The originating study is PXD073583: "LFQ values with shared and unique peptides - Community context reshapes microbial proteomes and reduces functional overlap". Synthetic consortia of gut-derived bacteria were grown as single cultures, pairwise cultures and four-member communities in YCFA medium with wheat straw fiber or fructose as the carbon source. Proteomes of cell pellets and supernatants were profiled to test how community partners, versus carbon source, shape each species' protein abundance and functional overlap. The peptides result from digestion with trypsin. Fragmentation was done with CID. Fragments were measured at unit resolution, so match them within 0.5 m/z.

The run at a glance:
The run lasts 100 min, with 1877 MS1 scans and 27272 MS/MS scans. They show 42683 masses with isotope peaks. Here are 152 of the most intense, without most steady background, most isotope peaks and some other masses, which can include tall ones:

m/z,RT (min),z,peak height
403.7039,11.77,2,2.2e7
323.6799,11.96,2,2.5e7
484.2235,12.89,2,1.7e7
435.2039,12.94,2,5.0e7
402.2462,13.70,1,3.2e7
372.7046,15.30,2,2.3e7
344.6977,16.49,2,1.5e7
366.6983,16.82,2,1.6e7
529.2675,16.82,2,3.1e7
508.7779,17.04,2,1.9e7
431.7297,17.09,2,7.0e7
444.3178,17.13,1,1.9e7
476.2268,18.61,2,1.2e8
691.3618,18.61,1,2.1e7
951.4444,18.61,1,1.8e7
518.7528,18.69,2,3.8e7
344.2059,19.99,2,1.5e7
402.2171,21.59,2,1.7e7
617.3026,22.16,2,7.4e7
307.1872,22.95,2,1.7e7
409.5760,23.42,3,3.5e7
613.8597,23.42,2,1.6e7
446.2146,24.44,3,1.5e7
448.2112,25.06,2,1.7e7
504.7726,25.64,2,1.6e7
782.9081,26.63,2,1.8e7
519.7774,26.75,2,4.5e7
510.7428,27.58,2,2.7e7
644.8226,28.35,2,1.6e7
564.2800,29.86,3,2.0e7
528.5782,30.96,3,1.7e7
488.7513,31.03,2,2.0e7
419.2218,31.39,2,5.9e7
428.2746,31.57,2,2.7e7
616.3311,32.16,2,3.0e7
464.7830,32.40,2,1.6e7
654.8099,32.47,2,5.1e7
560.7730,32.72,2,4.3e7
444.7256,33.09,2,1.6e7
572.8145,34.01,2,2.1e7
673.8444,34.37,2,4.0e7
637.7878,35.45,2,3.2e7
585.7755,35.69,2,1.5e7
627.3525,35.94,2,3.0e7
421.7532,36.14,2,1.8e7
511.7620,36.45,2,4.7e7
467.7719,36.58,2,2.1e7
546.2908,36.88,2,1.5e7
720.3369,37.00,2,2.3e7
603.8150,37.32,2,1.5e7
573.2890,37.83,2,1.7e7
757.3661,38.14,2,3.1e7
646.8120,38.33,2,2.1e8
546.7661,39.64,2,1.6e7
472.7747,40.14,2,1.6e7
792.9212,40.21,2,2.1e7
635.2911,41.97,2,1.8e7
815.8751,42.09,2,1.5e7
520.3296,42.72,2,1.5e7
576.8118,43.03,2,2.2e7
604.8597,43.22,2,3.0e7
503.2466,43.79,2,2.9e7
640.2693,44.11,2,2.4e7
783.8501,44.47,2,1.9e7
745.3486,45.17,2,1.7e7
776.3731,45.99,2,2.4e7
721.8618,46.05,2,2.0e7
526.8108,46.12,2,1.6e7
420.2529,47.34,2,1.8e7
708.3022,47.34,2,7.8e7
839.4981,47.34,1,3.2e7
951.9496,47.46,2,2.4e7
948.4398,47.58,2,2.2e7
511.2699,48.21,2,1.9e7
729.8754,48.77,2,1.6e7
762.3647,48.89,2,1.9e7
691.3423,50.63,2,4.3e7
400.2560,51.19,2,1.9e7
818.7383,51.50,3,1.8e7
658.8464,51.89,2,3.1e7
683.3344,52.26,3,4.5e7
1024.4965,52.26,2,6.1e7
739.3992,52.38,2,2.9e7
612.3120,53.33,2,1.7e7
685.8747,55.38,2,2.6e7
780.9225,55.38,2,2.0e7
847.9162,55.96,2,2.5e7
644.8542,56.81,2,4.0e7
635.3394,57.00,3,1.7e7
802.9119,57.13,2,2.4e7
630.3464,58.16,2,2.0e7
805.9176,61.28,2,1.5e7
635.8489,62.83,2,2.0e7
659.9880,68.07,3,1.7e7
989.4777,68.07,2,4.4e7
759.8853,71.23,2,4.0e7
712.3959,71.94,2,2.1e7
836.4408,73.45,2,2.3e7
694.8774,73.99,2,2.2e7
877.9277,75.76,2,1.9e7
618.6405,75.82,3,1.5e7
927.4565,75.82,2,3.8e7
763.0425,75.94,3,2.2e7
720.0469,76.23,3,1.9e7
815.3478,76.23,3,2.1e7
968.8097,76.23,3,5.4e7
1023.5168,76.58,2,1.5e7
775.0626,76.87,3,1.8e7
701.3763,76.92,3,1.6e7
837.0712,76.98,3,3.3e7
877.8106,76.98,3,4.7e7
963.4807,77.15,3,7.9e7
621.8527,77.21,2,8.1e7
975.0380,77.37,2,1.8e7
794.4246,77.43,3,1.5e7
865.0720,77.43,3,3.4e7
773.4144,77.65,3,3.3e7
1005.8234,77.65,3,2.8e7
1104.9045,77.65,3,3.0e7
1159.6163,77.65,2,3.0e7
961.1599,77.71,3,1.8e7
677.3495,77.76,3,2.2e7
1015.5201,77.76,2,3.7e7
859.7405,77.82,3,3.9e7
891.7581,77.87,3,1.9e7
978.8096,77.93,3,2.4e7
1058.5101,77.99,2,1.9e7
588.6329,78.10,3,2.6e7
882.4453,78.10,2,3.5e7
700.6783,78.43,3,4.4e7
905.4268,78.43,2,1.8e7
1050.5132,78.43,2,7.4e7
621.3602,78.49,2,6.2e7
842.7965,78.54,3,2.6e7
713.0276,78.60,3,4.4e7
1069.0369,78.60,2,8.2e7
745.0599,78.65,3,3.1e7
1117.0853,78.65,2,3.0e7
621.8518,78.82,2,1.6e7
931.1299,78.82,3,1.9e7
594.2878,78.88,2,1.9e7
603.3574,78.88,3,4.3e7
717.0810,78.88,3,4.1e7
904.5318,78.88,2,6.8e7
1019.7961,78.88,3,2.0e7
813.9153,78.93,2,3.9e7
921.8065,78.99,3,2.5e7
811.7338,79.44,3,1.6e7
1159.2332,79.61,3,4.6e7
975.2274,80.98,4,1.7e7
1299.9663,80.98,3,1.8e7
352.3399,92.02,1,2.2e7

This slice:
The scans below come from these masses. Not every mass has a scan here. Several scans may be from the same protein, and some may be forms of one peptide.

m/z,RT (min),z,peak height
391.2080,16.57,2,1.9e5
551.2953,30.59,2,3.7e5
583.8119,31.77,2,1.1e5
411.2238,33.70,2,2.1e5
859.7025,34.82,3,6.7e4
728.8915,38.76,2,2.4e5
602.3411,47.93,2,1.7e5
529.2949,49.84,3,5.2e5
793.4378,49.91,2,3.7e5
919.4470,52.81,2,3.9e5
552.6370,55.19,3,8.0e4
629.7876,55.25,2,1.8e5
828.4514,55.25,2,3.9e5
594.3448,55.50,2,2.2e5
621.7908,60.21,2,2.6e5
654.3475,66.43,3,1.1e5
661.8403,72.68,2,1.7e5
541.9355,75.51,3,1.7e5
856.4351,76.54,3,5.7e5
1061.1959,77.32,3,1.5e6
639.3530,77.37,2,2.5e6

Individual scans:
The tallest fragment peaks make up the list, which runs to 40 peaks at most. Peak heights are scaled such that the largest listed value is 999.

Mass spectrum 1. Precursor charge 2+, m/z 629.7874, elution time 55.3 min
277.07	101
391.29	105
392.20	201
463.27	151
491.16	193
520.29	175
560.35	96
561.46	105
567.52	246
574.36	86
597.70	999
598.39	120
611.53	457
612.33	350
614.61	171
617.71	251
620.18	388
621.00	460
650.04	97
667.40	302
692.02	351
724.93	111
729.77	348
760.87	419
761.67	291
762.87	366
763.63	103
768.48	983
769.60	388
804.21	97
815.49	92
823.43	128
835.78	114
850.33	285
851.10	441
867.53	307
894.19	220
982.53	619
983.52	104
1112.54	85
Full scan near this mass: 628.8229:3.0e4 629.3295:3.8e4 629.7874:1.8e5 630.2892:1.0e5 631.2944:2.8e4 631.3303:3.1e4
Best candidate: M[Oxidation]EDVTFEMLK (0.99)
Source protein: DhaL domain-containing protein (SAMN02745229_02239, A0A1M5ZGR2, Butyrivibrio fibrisolvens)
Fragment assignments: y3 (391.29); y4 (520.29); y5 (667.40); y6 (768.48); y7 (867.53); y8 (982.53); b2 (277.07); b3 (392.20); b4 (491.16); b9 (1112.54); b5-H2O (574.36); b7-H2O (850.33); a4 (463.27); prec-H2O++ (621.00); y6 iso1 (769.60); y8 iso1 (983.52)

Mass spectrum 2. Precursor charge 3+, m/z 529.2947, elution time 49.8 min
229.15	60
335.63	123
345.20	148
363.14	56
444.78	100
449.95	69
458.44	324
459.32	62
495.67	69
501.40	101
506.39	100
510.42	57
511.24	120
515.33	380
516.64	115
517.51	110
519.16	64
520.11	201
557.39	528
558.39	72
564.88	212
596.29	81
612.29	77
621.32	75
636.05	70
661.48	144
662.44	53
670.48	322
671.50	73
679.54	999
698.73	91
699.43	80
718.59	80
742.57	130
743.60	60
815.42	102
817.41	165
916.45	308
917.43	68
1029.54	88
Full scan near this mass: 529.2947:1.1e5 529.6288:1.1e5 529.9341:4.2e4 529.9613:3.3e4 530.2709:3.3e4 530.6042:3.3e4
Best candidate: DLSEDKEVIVIPTK (0.99)
Source protein: DhaL domain-containing protein (SAMN02745229_02239, A0A1M5ZGR2, Butyrivibrio fibrisolvens)
Fragment assignments: y3 (345.20); y4 (458.44); y5 (557.39); y6 (670.48); y11++ (636.05); y12++ (679.54); b2 (229.15); b7 (817.41); b8 (916.45); b9 (1029.54); b9++ (515.33); b10++ (564.88); b11++ (621.32); b9-H2O++ (506.39); b11-H2O++ (612.29); y4 iso1 (459.32); y5 iso1 (558.39); y6 iso1 (671.50); b8 iso1 (917.43)

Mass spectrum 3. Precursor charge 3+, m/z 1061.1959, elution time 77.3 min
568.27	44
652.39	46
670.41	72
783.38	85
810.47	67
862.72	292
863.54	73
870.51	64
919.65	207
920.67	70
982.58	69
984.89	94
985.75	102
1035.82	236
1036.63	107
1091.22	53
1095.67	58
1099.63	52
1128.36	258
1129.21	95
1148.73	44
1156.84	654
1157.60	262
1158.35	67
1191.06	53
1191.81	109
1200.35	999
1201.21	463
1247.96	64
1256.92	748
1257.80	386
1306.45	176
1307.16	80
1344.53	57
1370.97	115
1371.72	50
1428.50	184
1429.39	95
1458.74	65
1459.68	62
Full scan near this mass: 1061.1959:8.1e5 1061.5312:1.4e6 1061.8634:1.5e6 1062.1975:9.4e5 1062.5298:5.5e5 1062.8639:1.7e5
Best candidate: GLGVDEVISGGQTMNPSTDDILTAIEHVNAK (0.99)
Source protein: DhaL domain-containing protein (SAMN02745229_02239, A0A1M5ZGR2, Butyrivibrio fibrisolvens)
Fragment assignments: y5 (568.27); y7 (810.47); y9 (982.58); y16++ (862.72); y17++ (919.65); y18++ (984.89); y19++ (1035.82); y20++ (1099.63); y21++ (1128.36); y22++ (1156.84); y23++ (1200.35); y24++ (1256.92); y25++ (1306.45); y26++ (1370.97); y27++ (1428.50); b7 (670.41); b8 (783.38); b9 (870.51); b14 (1344.53); b15 (1458.74); b7-H2O (652.39); y11-NH3 or y23-NH3++ (1191.81); b15 iso1 (1459.68)

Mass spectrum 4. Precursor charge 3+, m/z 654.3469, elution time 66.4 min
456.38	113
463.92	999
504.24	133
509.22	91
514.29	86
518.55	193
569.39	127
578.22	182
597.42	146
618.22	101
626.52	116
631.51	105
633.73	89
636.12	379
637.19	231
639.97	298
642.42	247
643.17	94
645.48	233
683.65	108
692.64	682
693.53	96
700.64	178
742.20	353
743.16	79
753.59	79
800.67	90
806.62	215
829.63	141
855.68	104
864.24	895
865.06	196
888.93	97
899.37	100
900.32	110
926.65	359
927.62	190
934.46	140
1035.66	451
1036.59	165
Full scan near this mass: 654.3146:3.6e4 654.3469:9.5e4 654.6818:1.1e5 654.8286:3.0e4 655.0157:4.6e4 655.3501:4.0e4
Best candidate: YADEVLDKTPEMLPVLK (0.99)
Source protein: DhaL domain-containing protein (SAMN02745229_02239, A0A1M5ZGR2, Butyrivibrio fibrisolvens)
Fragment assignments: y4 (456.38); y5 (569.39); y6 (700.64); y7 (829.63); y8 (926.65); y8++ (463.92); y9++ (514.29); y11++ (636.12); y12++ (692.64); y13++ (742.20); y15++ (864.24); b8 (934.46); b9 (1035.66); b9++ (518.55); b11++ (631.51); b13++ (753.59); y14++ or b7 (806.62); y8 iso1 (927.62); b9 iso1 (1036.59)

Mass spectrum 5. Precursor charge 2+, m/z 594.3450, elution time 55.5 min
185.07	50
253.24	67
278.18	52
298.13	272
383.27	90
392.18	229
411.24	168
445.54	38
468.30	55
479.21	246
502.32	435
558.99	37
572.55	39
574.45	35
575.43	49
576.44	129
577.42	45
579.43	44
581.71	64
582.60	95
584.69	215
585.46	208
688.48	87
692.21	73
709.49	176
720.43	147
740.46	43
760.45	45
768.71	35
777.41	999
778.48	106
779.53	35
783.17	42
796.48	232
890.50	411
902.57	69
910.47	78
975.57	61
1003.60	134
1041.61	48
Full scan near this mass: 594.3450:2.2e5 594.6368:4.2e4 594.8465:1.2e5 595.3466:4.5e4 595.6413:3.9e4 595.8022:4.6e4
Best candidate: ALLLGQLSNMK (0.99)
Source protein: DhaL domain-containing protein (SAMN02745229_02239, A0A1M5ZGR2, Butyrivibrio fibrisolvens)
Fragment assignments: y2 (278.18); y3 (392.18); y4 (479.21); y6 (720.43); y7 (777.41); y8 (890.50); y9 (1003.60); y9++ (502.32); y10++ (558.99); b2 (185.07); b3 (298.13); b4 (411.24); b5 (468.30); b7 (709.49); b8 (796.48); b9 (910.47); b10 (1041.61); y7-NH3 (760.45); b6-NH3 (579.43); a4 (383.27)

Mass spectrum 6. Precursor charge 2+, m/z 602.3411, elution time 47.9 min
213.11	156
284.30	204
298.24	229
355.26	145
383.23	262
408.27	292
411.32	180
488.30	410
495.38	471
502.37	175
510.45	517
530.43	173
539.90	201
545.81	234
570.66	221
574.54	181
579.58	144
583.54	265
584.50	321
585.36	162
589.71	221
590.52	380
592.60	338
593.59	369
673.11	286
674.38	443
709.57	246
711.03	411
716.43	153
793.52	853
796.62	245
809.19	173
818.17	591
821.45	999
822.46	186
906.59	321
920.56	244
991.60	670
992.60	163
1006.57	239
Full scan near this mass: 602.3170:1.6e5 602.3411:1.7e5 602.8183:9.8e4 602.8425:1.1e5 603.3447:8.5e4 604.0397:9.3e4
Relative to scan 5, this peptide measures about 15.99 Da heavier. Shared peaks include that scan's b3, b4, b7 and b8. Shifted by that mass, divided by the ion's charge: that scan's y3 to 408.27, y4 to 495.38, y7 to 793.52, y8 to 906.59, y9++ to 510.45.
Best candidate: ALLLGQLSNM[Oxidation]K (0.99)
Source protein: DhaL domain-containing protein (SAMN02745229_02239, A0A1M5ZGR2, Butyrivibrio fibrisolvens)
Fragment assignments: y3 (408.27); y4 (495.38); y7 (793.52); y8 (906.59); y9++ (510.45); b3 (298.24); b4 (411.32); b7 (709.57); b8 (796.62); prec-H2O++ (593.59)

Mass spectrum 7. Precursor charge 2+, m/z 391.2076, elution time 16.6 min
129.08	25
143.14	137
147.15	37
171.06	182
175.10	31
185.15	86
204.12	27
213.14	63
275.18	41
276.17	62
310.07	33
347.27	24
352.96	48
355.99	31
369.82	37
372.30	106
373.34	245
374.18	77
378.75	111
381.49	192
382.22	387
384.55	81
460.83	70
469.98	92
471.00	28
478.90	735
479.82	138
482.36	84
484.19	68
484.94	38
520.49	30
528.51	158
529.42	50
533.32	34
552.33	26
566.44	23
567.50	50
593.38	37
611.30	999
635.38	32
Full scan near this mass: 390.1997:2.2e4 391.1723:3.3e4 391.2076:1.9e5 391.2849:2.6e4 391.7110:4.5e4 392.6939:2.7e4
Best candidate: AVETAYK (0.95)
Source protein: DhaL domain-containing protein (SAMN02745229_02239, A0A1M5ZGR2, Butyrivibrio fibrisolvens)
Fragment assignments: y1 (147.15); y2 (310.07); y3 (381.49); y4 (482.36); y5 (611.30); b2 (171.06); b6 (635.38); y1-H2O (129.08); y5-H2O (593.38); a2 (143.14); a4 (373.34); prec-H2O++ (382.22)

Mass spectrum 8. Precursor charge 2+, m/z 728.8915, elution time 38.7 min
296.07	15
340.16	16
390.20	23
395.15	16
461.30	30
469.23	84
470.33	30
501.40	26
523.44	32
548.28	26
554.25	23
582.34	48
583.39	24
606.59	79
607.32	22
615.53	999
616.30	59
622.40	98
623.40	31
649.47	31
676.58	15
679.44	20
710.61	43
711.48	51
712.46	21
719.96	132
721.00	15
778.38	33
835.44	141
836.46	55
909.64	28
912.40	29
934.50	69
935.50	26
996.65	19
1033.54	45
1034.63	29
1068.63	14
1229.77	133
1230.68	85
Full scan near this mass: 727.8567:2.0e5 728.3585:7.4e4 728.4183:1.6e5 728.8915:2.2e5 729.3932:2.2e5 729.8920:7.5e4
Best candidate: NIPVVVGETSATNR (0.99)
Source protein: Endoglucanase (SAMN02745229_01123, A0A1M5WR76, Butyrivibrio fibrisolvens)
Fragment assignments: y3 (390.20); y4 (461.30); y5 (548.28); y6 (649.47); y7 (778.38); y8 (835.44); y9 (934.50); y10 (1033.54); y12 (1229.77); y12++ (615.53); b5 (523.44); b6 (622.40); b7 (679.44); b9 (909.64); b10 (996.65); prec-H2O++ (719.96); b6 iso1 (623.40); y8 iso1 (836.46); y9 iso1 (935.50); y10 iso1 (1034.63); y12 iso1 (1230.68)

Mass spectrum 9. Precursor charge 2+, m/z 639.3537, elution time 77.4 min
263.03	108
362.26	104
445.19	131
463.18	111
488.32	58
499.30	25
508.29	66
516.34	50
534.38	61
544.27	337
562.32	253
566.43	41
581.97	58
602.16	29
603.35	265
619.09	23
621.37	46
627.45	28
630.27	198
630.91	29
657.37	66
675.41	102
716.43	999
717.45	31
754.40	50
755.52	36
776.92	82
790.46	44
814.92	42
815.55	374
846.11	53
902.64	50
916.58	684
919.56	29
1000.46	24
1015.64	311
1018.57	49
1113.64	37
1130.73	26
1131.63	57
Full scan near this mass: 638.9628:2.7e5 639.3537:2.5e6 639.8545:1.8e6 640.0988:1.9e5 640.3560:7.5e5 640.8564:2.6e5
Best candidate: VYVTVGGNDLLK (0.90)
Source protein: Uncharacterized protein (RIL182_02251, C7GC12, Roseburia intestinalis)
Fragment assignments: y4 (488.32); y7 (716.43); y8 (815.55); y9 (916.58); y10 (1015.64); y10++ (508.29); b2 (263.03); b3 (362.26); b4 (463.18); b5 (562.32); b8 (790.46); b10 (1018.57); b11 (1131.63); y10-H2O++ (499.30); b4-H2O (445.19); b5-H2O (544.27); b10-H2O (1000.46); b11-H2O (1113.64); a5 (534.38); prec-H2O++ (630.27); y7 iso1 (717.45)

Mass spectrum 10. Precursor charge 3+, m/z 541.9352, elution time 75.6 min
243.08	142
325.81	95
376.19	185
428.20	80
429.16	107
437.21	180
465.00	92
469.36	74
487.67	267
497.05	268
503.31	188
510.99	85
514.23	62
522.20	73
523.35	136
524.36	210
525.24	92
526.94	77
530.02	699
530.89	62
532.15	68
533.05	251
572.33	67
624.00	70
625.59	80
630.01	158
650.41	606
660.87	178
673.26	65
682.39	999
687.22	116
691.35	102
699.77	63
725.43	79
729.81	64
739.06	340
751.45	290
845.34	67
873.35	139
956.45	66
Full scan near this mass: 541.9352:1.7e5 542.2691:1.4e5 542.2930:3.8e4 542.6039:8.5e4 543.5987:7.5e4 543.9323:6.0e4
Best candidate: unidentified

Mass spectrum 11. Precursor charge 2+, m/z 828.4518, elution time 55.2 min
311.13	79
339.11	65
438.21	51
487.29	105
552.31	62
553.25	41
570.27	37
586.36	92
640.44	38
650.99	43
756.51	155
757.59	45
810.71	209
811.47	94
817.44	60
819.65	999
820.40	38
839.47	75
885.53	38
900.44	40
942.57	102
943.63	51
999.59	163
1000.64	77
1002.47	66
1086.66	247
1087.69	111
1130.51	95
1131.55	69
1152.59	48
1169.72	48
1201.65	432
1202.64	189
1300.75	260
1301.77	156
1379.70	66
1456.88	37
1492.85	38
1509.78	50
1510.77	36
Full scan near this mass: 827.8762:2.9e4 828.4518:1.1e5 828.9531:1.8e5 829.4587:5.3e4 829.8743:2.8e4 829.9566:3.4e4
Best candidate: QAGVVDSGGEGLVQVLK (0.99)
Source protein: DhaL domain-containing protein (SAMN02745229_02239, A0A1M5ZGR2, Butyrivibrio fibrisolvens)
Fragment assignments: y4 (487.29); y5 (586.36); y7 (756.51); y8 (885.53); y9 (942.57); y10 (999.59); y11 (1086.66); y12 (1201.65); y13 (1300.75); y13++ (650.99); y15 (1456.88); b6 (570.27); b10 (900.44); b13 (1169.72); b16 (1509.78); b4-NH3 (339.11); b5-NH3 (438.21); b6-H2O (552.31); b7-NH3 (640.44); b13-NH3 (1152.59); b15-NH3 (1379.70); b16-NH3 (1492.85); prec-H2O++ (819.65); y7 iso1 (757.59); y9 iso1 (943.63); y10 iso1 (1000.64); y11 iso1 (1087.69); y12 iso1 (1202.64); y13 iso1 (1301.77)

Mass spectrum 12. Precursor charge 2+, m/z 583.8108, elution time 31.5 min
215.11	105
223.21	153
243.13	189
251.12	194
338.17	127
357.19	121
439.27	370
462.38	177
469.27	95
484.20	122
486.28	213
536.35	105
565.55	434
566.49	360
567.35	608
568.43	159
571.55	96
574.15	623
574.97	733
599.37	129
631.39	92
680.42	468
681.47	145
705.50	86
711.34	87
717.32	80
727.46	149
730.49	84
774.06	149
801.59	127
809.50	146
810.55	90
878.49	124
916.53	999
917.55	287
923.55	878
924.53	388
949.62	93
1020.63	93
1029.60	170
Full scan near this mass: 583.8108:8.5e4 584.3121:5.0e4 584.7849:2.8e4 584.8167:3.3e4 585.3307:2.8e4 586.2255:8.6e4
Best candidate: HIDAVLNDAAK (0.99)
Source protein: DhaL domain-containing protein (SAMN02745229_02239, A0A1M5ZGR2, Butyrivibrio fibrisolvens)
Fragment assignments: y6 (631.39); y7 (730.49); y8 (801.59); y9 (916.53); y10 (1029.60); b2 (251.12); b5 (536.35); b8 (878.49); b9 (949.62); b10 (1020.63); a2 (223.21); a3 (338.17); prec-H2O++ (574.97); y9 iso1 (917.55)

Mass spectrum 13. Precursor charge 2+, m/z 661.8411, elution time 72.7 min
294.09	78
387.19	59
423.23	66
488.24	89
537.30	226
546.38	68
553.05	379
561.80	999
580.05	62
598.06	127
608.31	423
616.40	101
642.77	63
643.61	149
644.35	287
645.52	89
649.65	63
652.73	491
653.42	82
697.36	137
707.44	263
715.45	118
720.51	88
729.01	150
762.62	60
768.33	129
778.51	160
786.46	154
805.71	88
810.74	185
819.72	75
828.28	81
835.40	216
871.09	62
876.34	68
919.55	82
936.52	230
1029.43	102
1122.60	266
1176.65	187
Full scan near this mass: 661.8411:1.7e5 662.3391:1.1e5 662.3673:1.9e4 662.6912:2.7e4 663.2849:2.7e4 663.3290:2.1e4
Best candidate: SIWTQVANEFK (0.99)
Source protein: Endoglucanase (SAMN02745229_01123, A0A1M5WR76, Butyrivibrio fibrisolvens)
Fragment assignments: y2 (294.09); y3 (423.23); y4 (537.30); y5 (608.31); y6 (707.44); y7 (835.40); y8 (936.52); y9 (1122.60); y9++ (561.80); b3 (387.19); b4 (488.24); b5 (616.40); b6 (715.45); b7 (786.46); b9 (1029.43); b10 (1176.65); y8-NH3 (919.55); y9-H2O++ (553.05); b6-H2O (697.36); prec-H2O++ (652.73)

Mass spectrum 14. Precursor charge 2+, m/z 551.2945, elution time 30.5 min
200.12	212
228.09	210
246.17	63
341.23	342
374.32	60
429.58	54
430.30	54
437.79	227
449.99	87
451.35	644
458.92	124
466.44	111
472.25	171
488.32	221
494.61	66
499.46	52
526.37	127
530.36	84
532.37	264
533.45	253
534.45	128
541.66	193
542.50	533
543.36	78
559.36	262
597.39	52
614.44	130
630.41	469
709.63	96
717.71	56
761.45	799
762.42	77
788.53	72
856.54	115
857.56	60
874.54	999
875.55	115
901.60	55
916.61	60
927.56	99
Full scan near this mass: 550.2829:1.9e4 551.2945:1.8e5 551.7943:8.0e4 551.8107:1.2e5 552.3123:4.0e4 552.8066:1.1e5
Best candidate: NIIMAANQAR (0.99)
Source protein: DhaL domain-containing protein (SAMN02745229_02239, A0A1M5ZGR2, Butyrivibrio fibrisolvens)
Fragment assignments: y2 (246.17); y3 (374.32); y4 (488.32); y5 (559.36); y6 (630.41); y7 (761.45); y8 (874.54); y8++ (437.79); y9++ (494.61); b3 (341.23); b4 (472.25); b6 (614.44); b8 (856.54); b9 (927.56); b5-NH3 (526.37); b6-NH3 (597.39); a2 (200.12); prec-H2O++ (542.50); y7 iso1 (762.42); y8 iso1 (875.55)

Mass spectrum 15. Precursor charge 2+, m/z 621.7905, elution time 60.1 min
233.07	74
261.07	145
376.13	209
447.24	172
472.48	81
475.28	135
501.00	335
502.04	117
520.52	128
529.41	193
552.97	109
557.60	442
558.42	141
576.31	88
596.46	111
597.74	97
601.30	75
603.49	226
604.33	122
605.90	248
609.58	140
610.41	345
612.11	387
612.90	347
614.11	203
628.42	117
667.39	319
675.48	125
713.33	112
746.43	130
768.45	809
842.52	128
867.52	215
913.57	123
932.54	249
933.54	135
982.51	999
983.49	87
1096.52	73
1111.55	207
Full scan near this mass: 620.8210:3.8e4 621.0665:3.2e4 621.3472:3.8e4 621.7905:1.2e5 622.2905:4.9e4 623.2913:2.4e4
Against scan 1, this peptide measures about 15.99 Da lighter. Recurring here: that scan's y5, y6, y7 and y8. Moved by the same mass: scan 1's b2 to 261.07, b3 to 376.13, b4 to 475.28, b9 to 1096.52.
Best candidate: MEDVTFEMLK (0.99)
Source protein: DhaL domain-containing protein (SAMN02745229_02239, A0A1M5ZGR2, Butyrivibrio fibrisolvens)
Fragment assignments: y5 (667.39); y6 (768.45); y7 (867.52); y8 (982.51); y9 (1111.55); b2 (261.07); b3 (376.13); b4 (475.28); b5 (576.31); b9 (1096.52); a2 (233.07); a4 (447.24)

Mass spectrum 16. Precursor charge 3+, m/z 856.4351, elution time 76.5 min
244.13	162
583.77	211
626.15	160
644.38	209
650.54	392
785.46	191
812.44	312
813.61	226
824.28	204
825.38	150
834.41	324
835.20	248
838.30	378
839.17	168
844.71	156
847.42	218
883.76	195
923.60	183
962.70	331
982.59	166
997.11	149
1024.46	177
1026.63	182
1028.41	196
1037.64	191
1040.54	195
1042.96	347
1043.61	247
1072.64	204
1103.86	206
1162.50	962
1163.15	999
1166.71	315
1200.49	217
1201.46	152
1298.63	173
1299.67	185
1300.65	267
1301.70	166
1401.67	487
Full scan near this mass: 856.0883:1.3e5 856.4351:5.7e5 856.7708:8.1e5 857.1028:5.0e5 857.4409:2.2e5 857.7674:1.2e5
Best candidate: GAMSALLGEEIDLTPVSAEEAPAAPK (0.90)
Source protein: DhaL domain-containing protein (SAMN02745229_02239, A0A1M5ZGR2, Butyrivibrio fibrisolvens)
Fragment assignments: y2 (244.13); y8 (812.44); y12 (1166.71); y12++ (583.77); y19++ (962.70); b7 (644.38); b11 (1072.64); b13 (1300.65); b13++ (650.54); b14 (1401.67); b21++ (1042.96); b24++ (1162.50); b13 iso1 (1301.70)

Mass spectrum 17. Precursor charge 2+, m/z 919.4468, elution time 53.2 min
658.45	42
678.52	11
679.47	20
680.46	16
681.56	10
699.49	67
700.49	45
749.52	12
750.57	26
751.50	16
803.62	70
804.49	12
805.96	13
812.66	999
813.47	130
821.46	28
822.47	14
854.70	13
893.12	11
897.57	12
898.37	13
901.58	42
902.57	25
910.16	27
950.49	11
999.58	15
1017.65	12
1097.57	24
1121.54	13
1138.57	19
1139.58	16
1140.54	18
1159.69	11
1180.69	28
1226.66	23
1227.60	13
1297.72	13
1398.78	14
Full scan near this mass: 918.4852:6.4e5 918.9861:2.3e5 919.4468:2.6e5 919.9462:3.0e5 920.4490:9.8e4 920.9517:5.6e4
Best candidate: TIPQTAEFEYPDGEIK (0.99)
Source protein: DhaL domain-containing protein (SAMN02745229_02239, A0A1M5ZGR2, Butyrivibrio fibrisolvens)
Fragment assignments: y6 (658.45); y7 (821.46); y9 (1097.57); y10 (1226.66); y14++ (812.66); b10 (1180.69); y7 iso1 (822.47); y10 iso1 (1227.60)

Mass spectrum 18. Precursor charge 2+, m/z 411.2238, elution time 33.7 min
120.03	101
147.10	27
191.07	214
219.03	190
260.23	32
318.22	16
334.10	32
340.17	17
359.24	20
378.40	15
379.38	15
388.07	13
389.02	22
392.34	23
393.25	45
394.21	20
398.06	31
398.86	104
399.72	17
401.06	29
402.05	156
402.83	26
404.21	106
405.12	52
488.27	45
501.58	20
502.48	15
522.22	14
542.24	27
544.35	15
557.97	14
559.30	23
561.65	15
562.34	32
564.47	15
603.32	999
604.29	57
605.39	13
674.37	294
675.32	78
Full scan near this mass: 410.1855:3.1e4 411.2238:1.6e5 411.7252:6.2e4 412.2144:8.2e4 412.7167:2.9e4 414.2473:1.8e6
Best candidate: FADEVIK (0.99)
Source protein: DhaL domain-containing protein (SAMN02745229_02239, A0A1M5ZGR2, Butyrivibrio fibrisolvens)
Fragment assignments: y1 (147.10); y2 (260.23); y3 (359.24); y4 (488.27); y5 (603.32); y6 (674.37); b2 (219.03); b3 (334.10); b5 (562.34); b6 (675.32); a2 (191.07); prec-H2O++ (402.05); y5 iso1 (604.29)

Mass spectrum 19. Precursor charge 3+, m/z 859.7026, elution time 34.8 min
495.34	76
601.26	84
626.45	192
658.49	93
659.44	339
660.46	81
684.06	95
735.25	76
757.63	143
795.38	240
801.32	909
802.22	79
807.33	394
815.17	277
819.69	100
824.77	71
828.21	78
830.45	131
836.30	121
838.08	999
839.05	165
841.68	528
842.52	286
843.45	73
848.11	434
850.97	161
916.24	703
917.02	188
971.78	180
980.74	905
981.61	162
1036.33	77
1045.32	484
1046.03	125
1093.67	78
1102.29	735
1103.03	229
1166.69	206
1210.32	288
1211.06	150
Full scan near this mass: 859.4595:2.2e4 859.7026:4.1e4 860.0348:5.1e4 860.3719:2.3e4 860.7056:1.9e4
Best candidate: ASSENEETTDFDNTDSKTESLEK (0.99)
Source protein: Uncharacterized protein (SAMN02745229_02314, A0A1M5ZJ55, Butyrivibrio fibrisolvens)
Fragment assignments: y11++ (626.45); y12++ (684.06); y13++ (757.63); y14++ (815.17); y16++ (916.24); y17++ (980.74); y18++ (1045.32); y19++ (1102.29); y19+++ (735.25); y20++ (1166.69); y21++ (1210.32); y21+++ (807.33); y22+++ (836.30); b8 (848.11); b6-NH3 (601.26)

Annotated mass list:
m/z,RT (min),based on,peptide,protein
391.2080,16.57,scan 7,AVETAYK,DhaL domain-containing protein (A0A1M5ZGR2)
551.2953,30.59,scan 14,NIIMAANQAR,DhaL domain-containing protein (A0A1M5ZGR2)
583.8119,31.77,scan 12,HIDAVLNDAAK,DhaL domain-containing protein (A0A1M5ZGR2)
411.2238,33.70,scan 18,FADEVIK,DhaL domain-containing protein (A0A1M5ZGR2)
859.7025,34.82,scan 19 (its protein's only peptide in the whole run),ASSENEETTDFDNTDSKTESLEK,Uncharacterized protein (A0A1M5ZJ55) (rests on one peptide)
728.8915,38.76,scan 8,NIPVVVGETSATNR,Endoglucanase (A0A1M5WR76)
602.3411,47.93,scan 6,ALLLGQLSNM[Oxidation]K,DhaL domain-containing protein (A0A1M5ZGR2)
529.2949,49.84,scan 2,DLSEDKEVIVIPTK,DhaL domain-containing protein (A0A1M5ZGR2)
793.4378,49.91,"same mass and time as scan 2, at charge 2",DLSEDKEVIVIPTK,DhaL domain-containing protein (A0A1M5ZGR2)
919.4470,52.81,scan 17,TIPQTAEFEYPDGEIK,DhaL domain-containing protein (A0A1M5ZGR2)
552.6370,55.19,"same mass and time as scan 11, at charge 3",QAGVVDSGGEGLVQVLK,DhaL domain-containing protein (A0A1M5ZGR2)
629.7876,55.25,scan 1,M[Oxidation]EDVTFEMLK,DhaL domain-containing protein (A0A1M5ZGR2)
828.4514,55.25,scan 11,QAGVVDSGGEGLVQVLK,DhaL domain-containing protein (A0A1M5ZGR2)
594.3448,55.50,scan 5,ALLLGQLSNMK,DhaL domain-containing protein (A0A1M5ZGR2)
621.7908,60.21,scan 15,MEDVTFEMLK,DhaL domain-containing protein (A0A1M5ZGR2)
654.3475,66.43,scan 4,YADEVLDKTPEMLPVLK,DhaL domain-containing protein (A0A1M5ZGR2)
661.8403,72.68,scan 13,SIWTQVANEFK,Endoglucanase (A0A1M5WR76)
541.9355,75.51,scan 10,unassigned,-
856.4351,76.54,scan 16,GAMSALLGEEIDLTPVSAEEAPAAPK,DhaL domain-containing protein (A0A1M5ZGR2)
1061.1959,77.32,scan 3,GLGVDEVISGGQTMNPSTDDILTAIEHVNAK,DhaL domain-containing protein (A0A1M5ZGR2)
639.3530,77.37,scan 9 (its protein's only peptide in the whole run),VYVTVGGNDLLK,Uncharacterized protein (C7GC12) (rests on one peptide)

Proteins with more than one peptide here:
- Scans 1, 2, 3, 4, 5, 6, 7, 11, 12, 14, 15, 16, 17 and 18: 12 peptides of DhaL domain-containing protein (SAMN02745229_02239, A0A1M5ZGR2, Butyrivibrio fibrisolvens). These scans cover residues 117-123, 158-224, 295-305, 340-355, 360-370, 414-444, 454-477 and 548-557 of its 613 residues.
- Scans 8 and 13: 2 peptides of Endoglucanase (SAMN02745229_01123, A0A1M5WR76, Butyrivibrio fibrisolvens). These scans cover residues 169-179 and 317-330 of its 534 residues.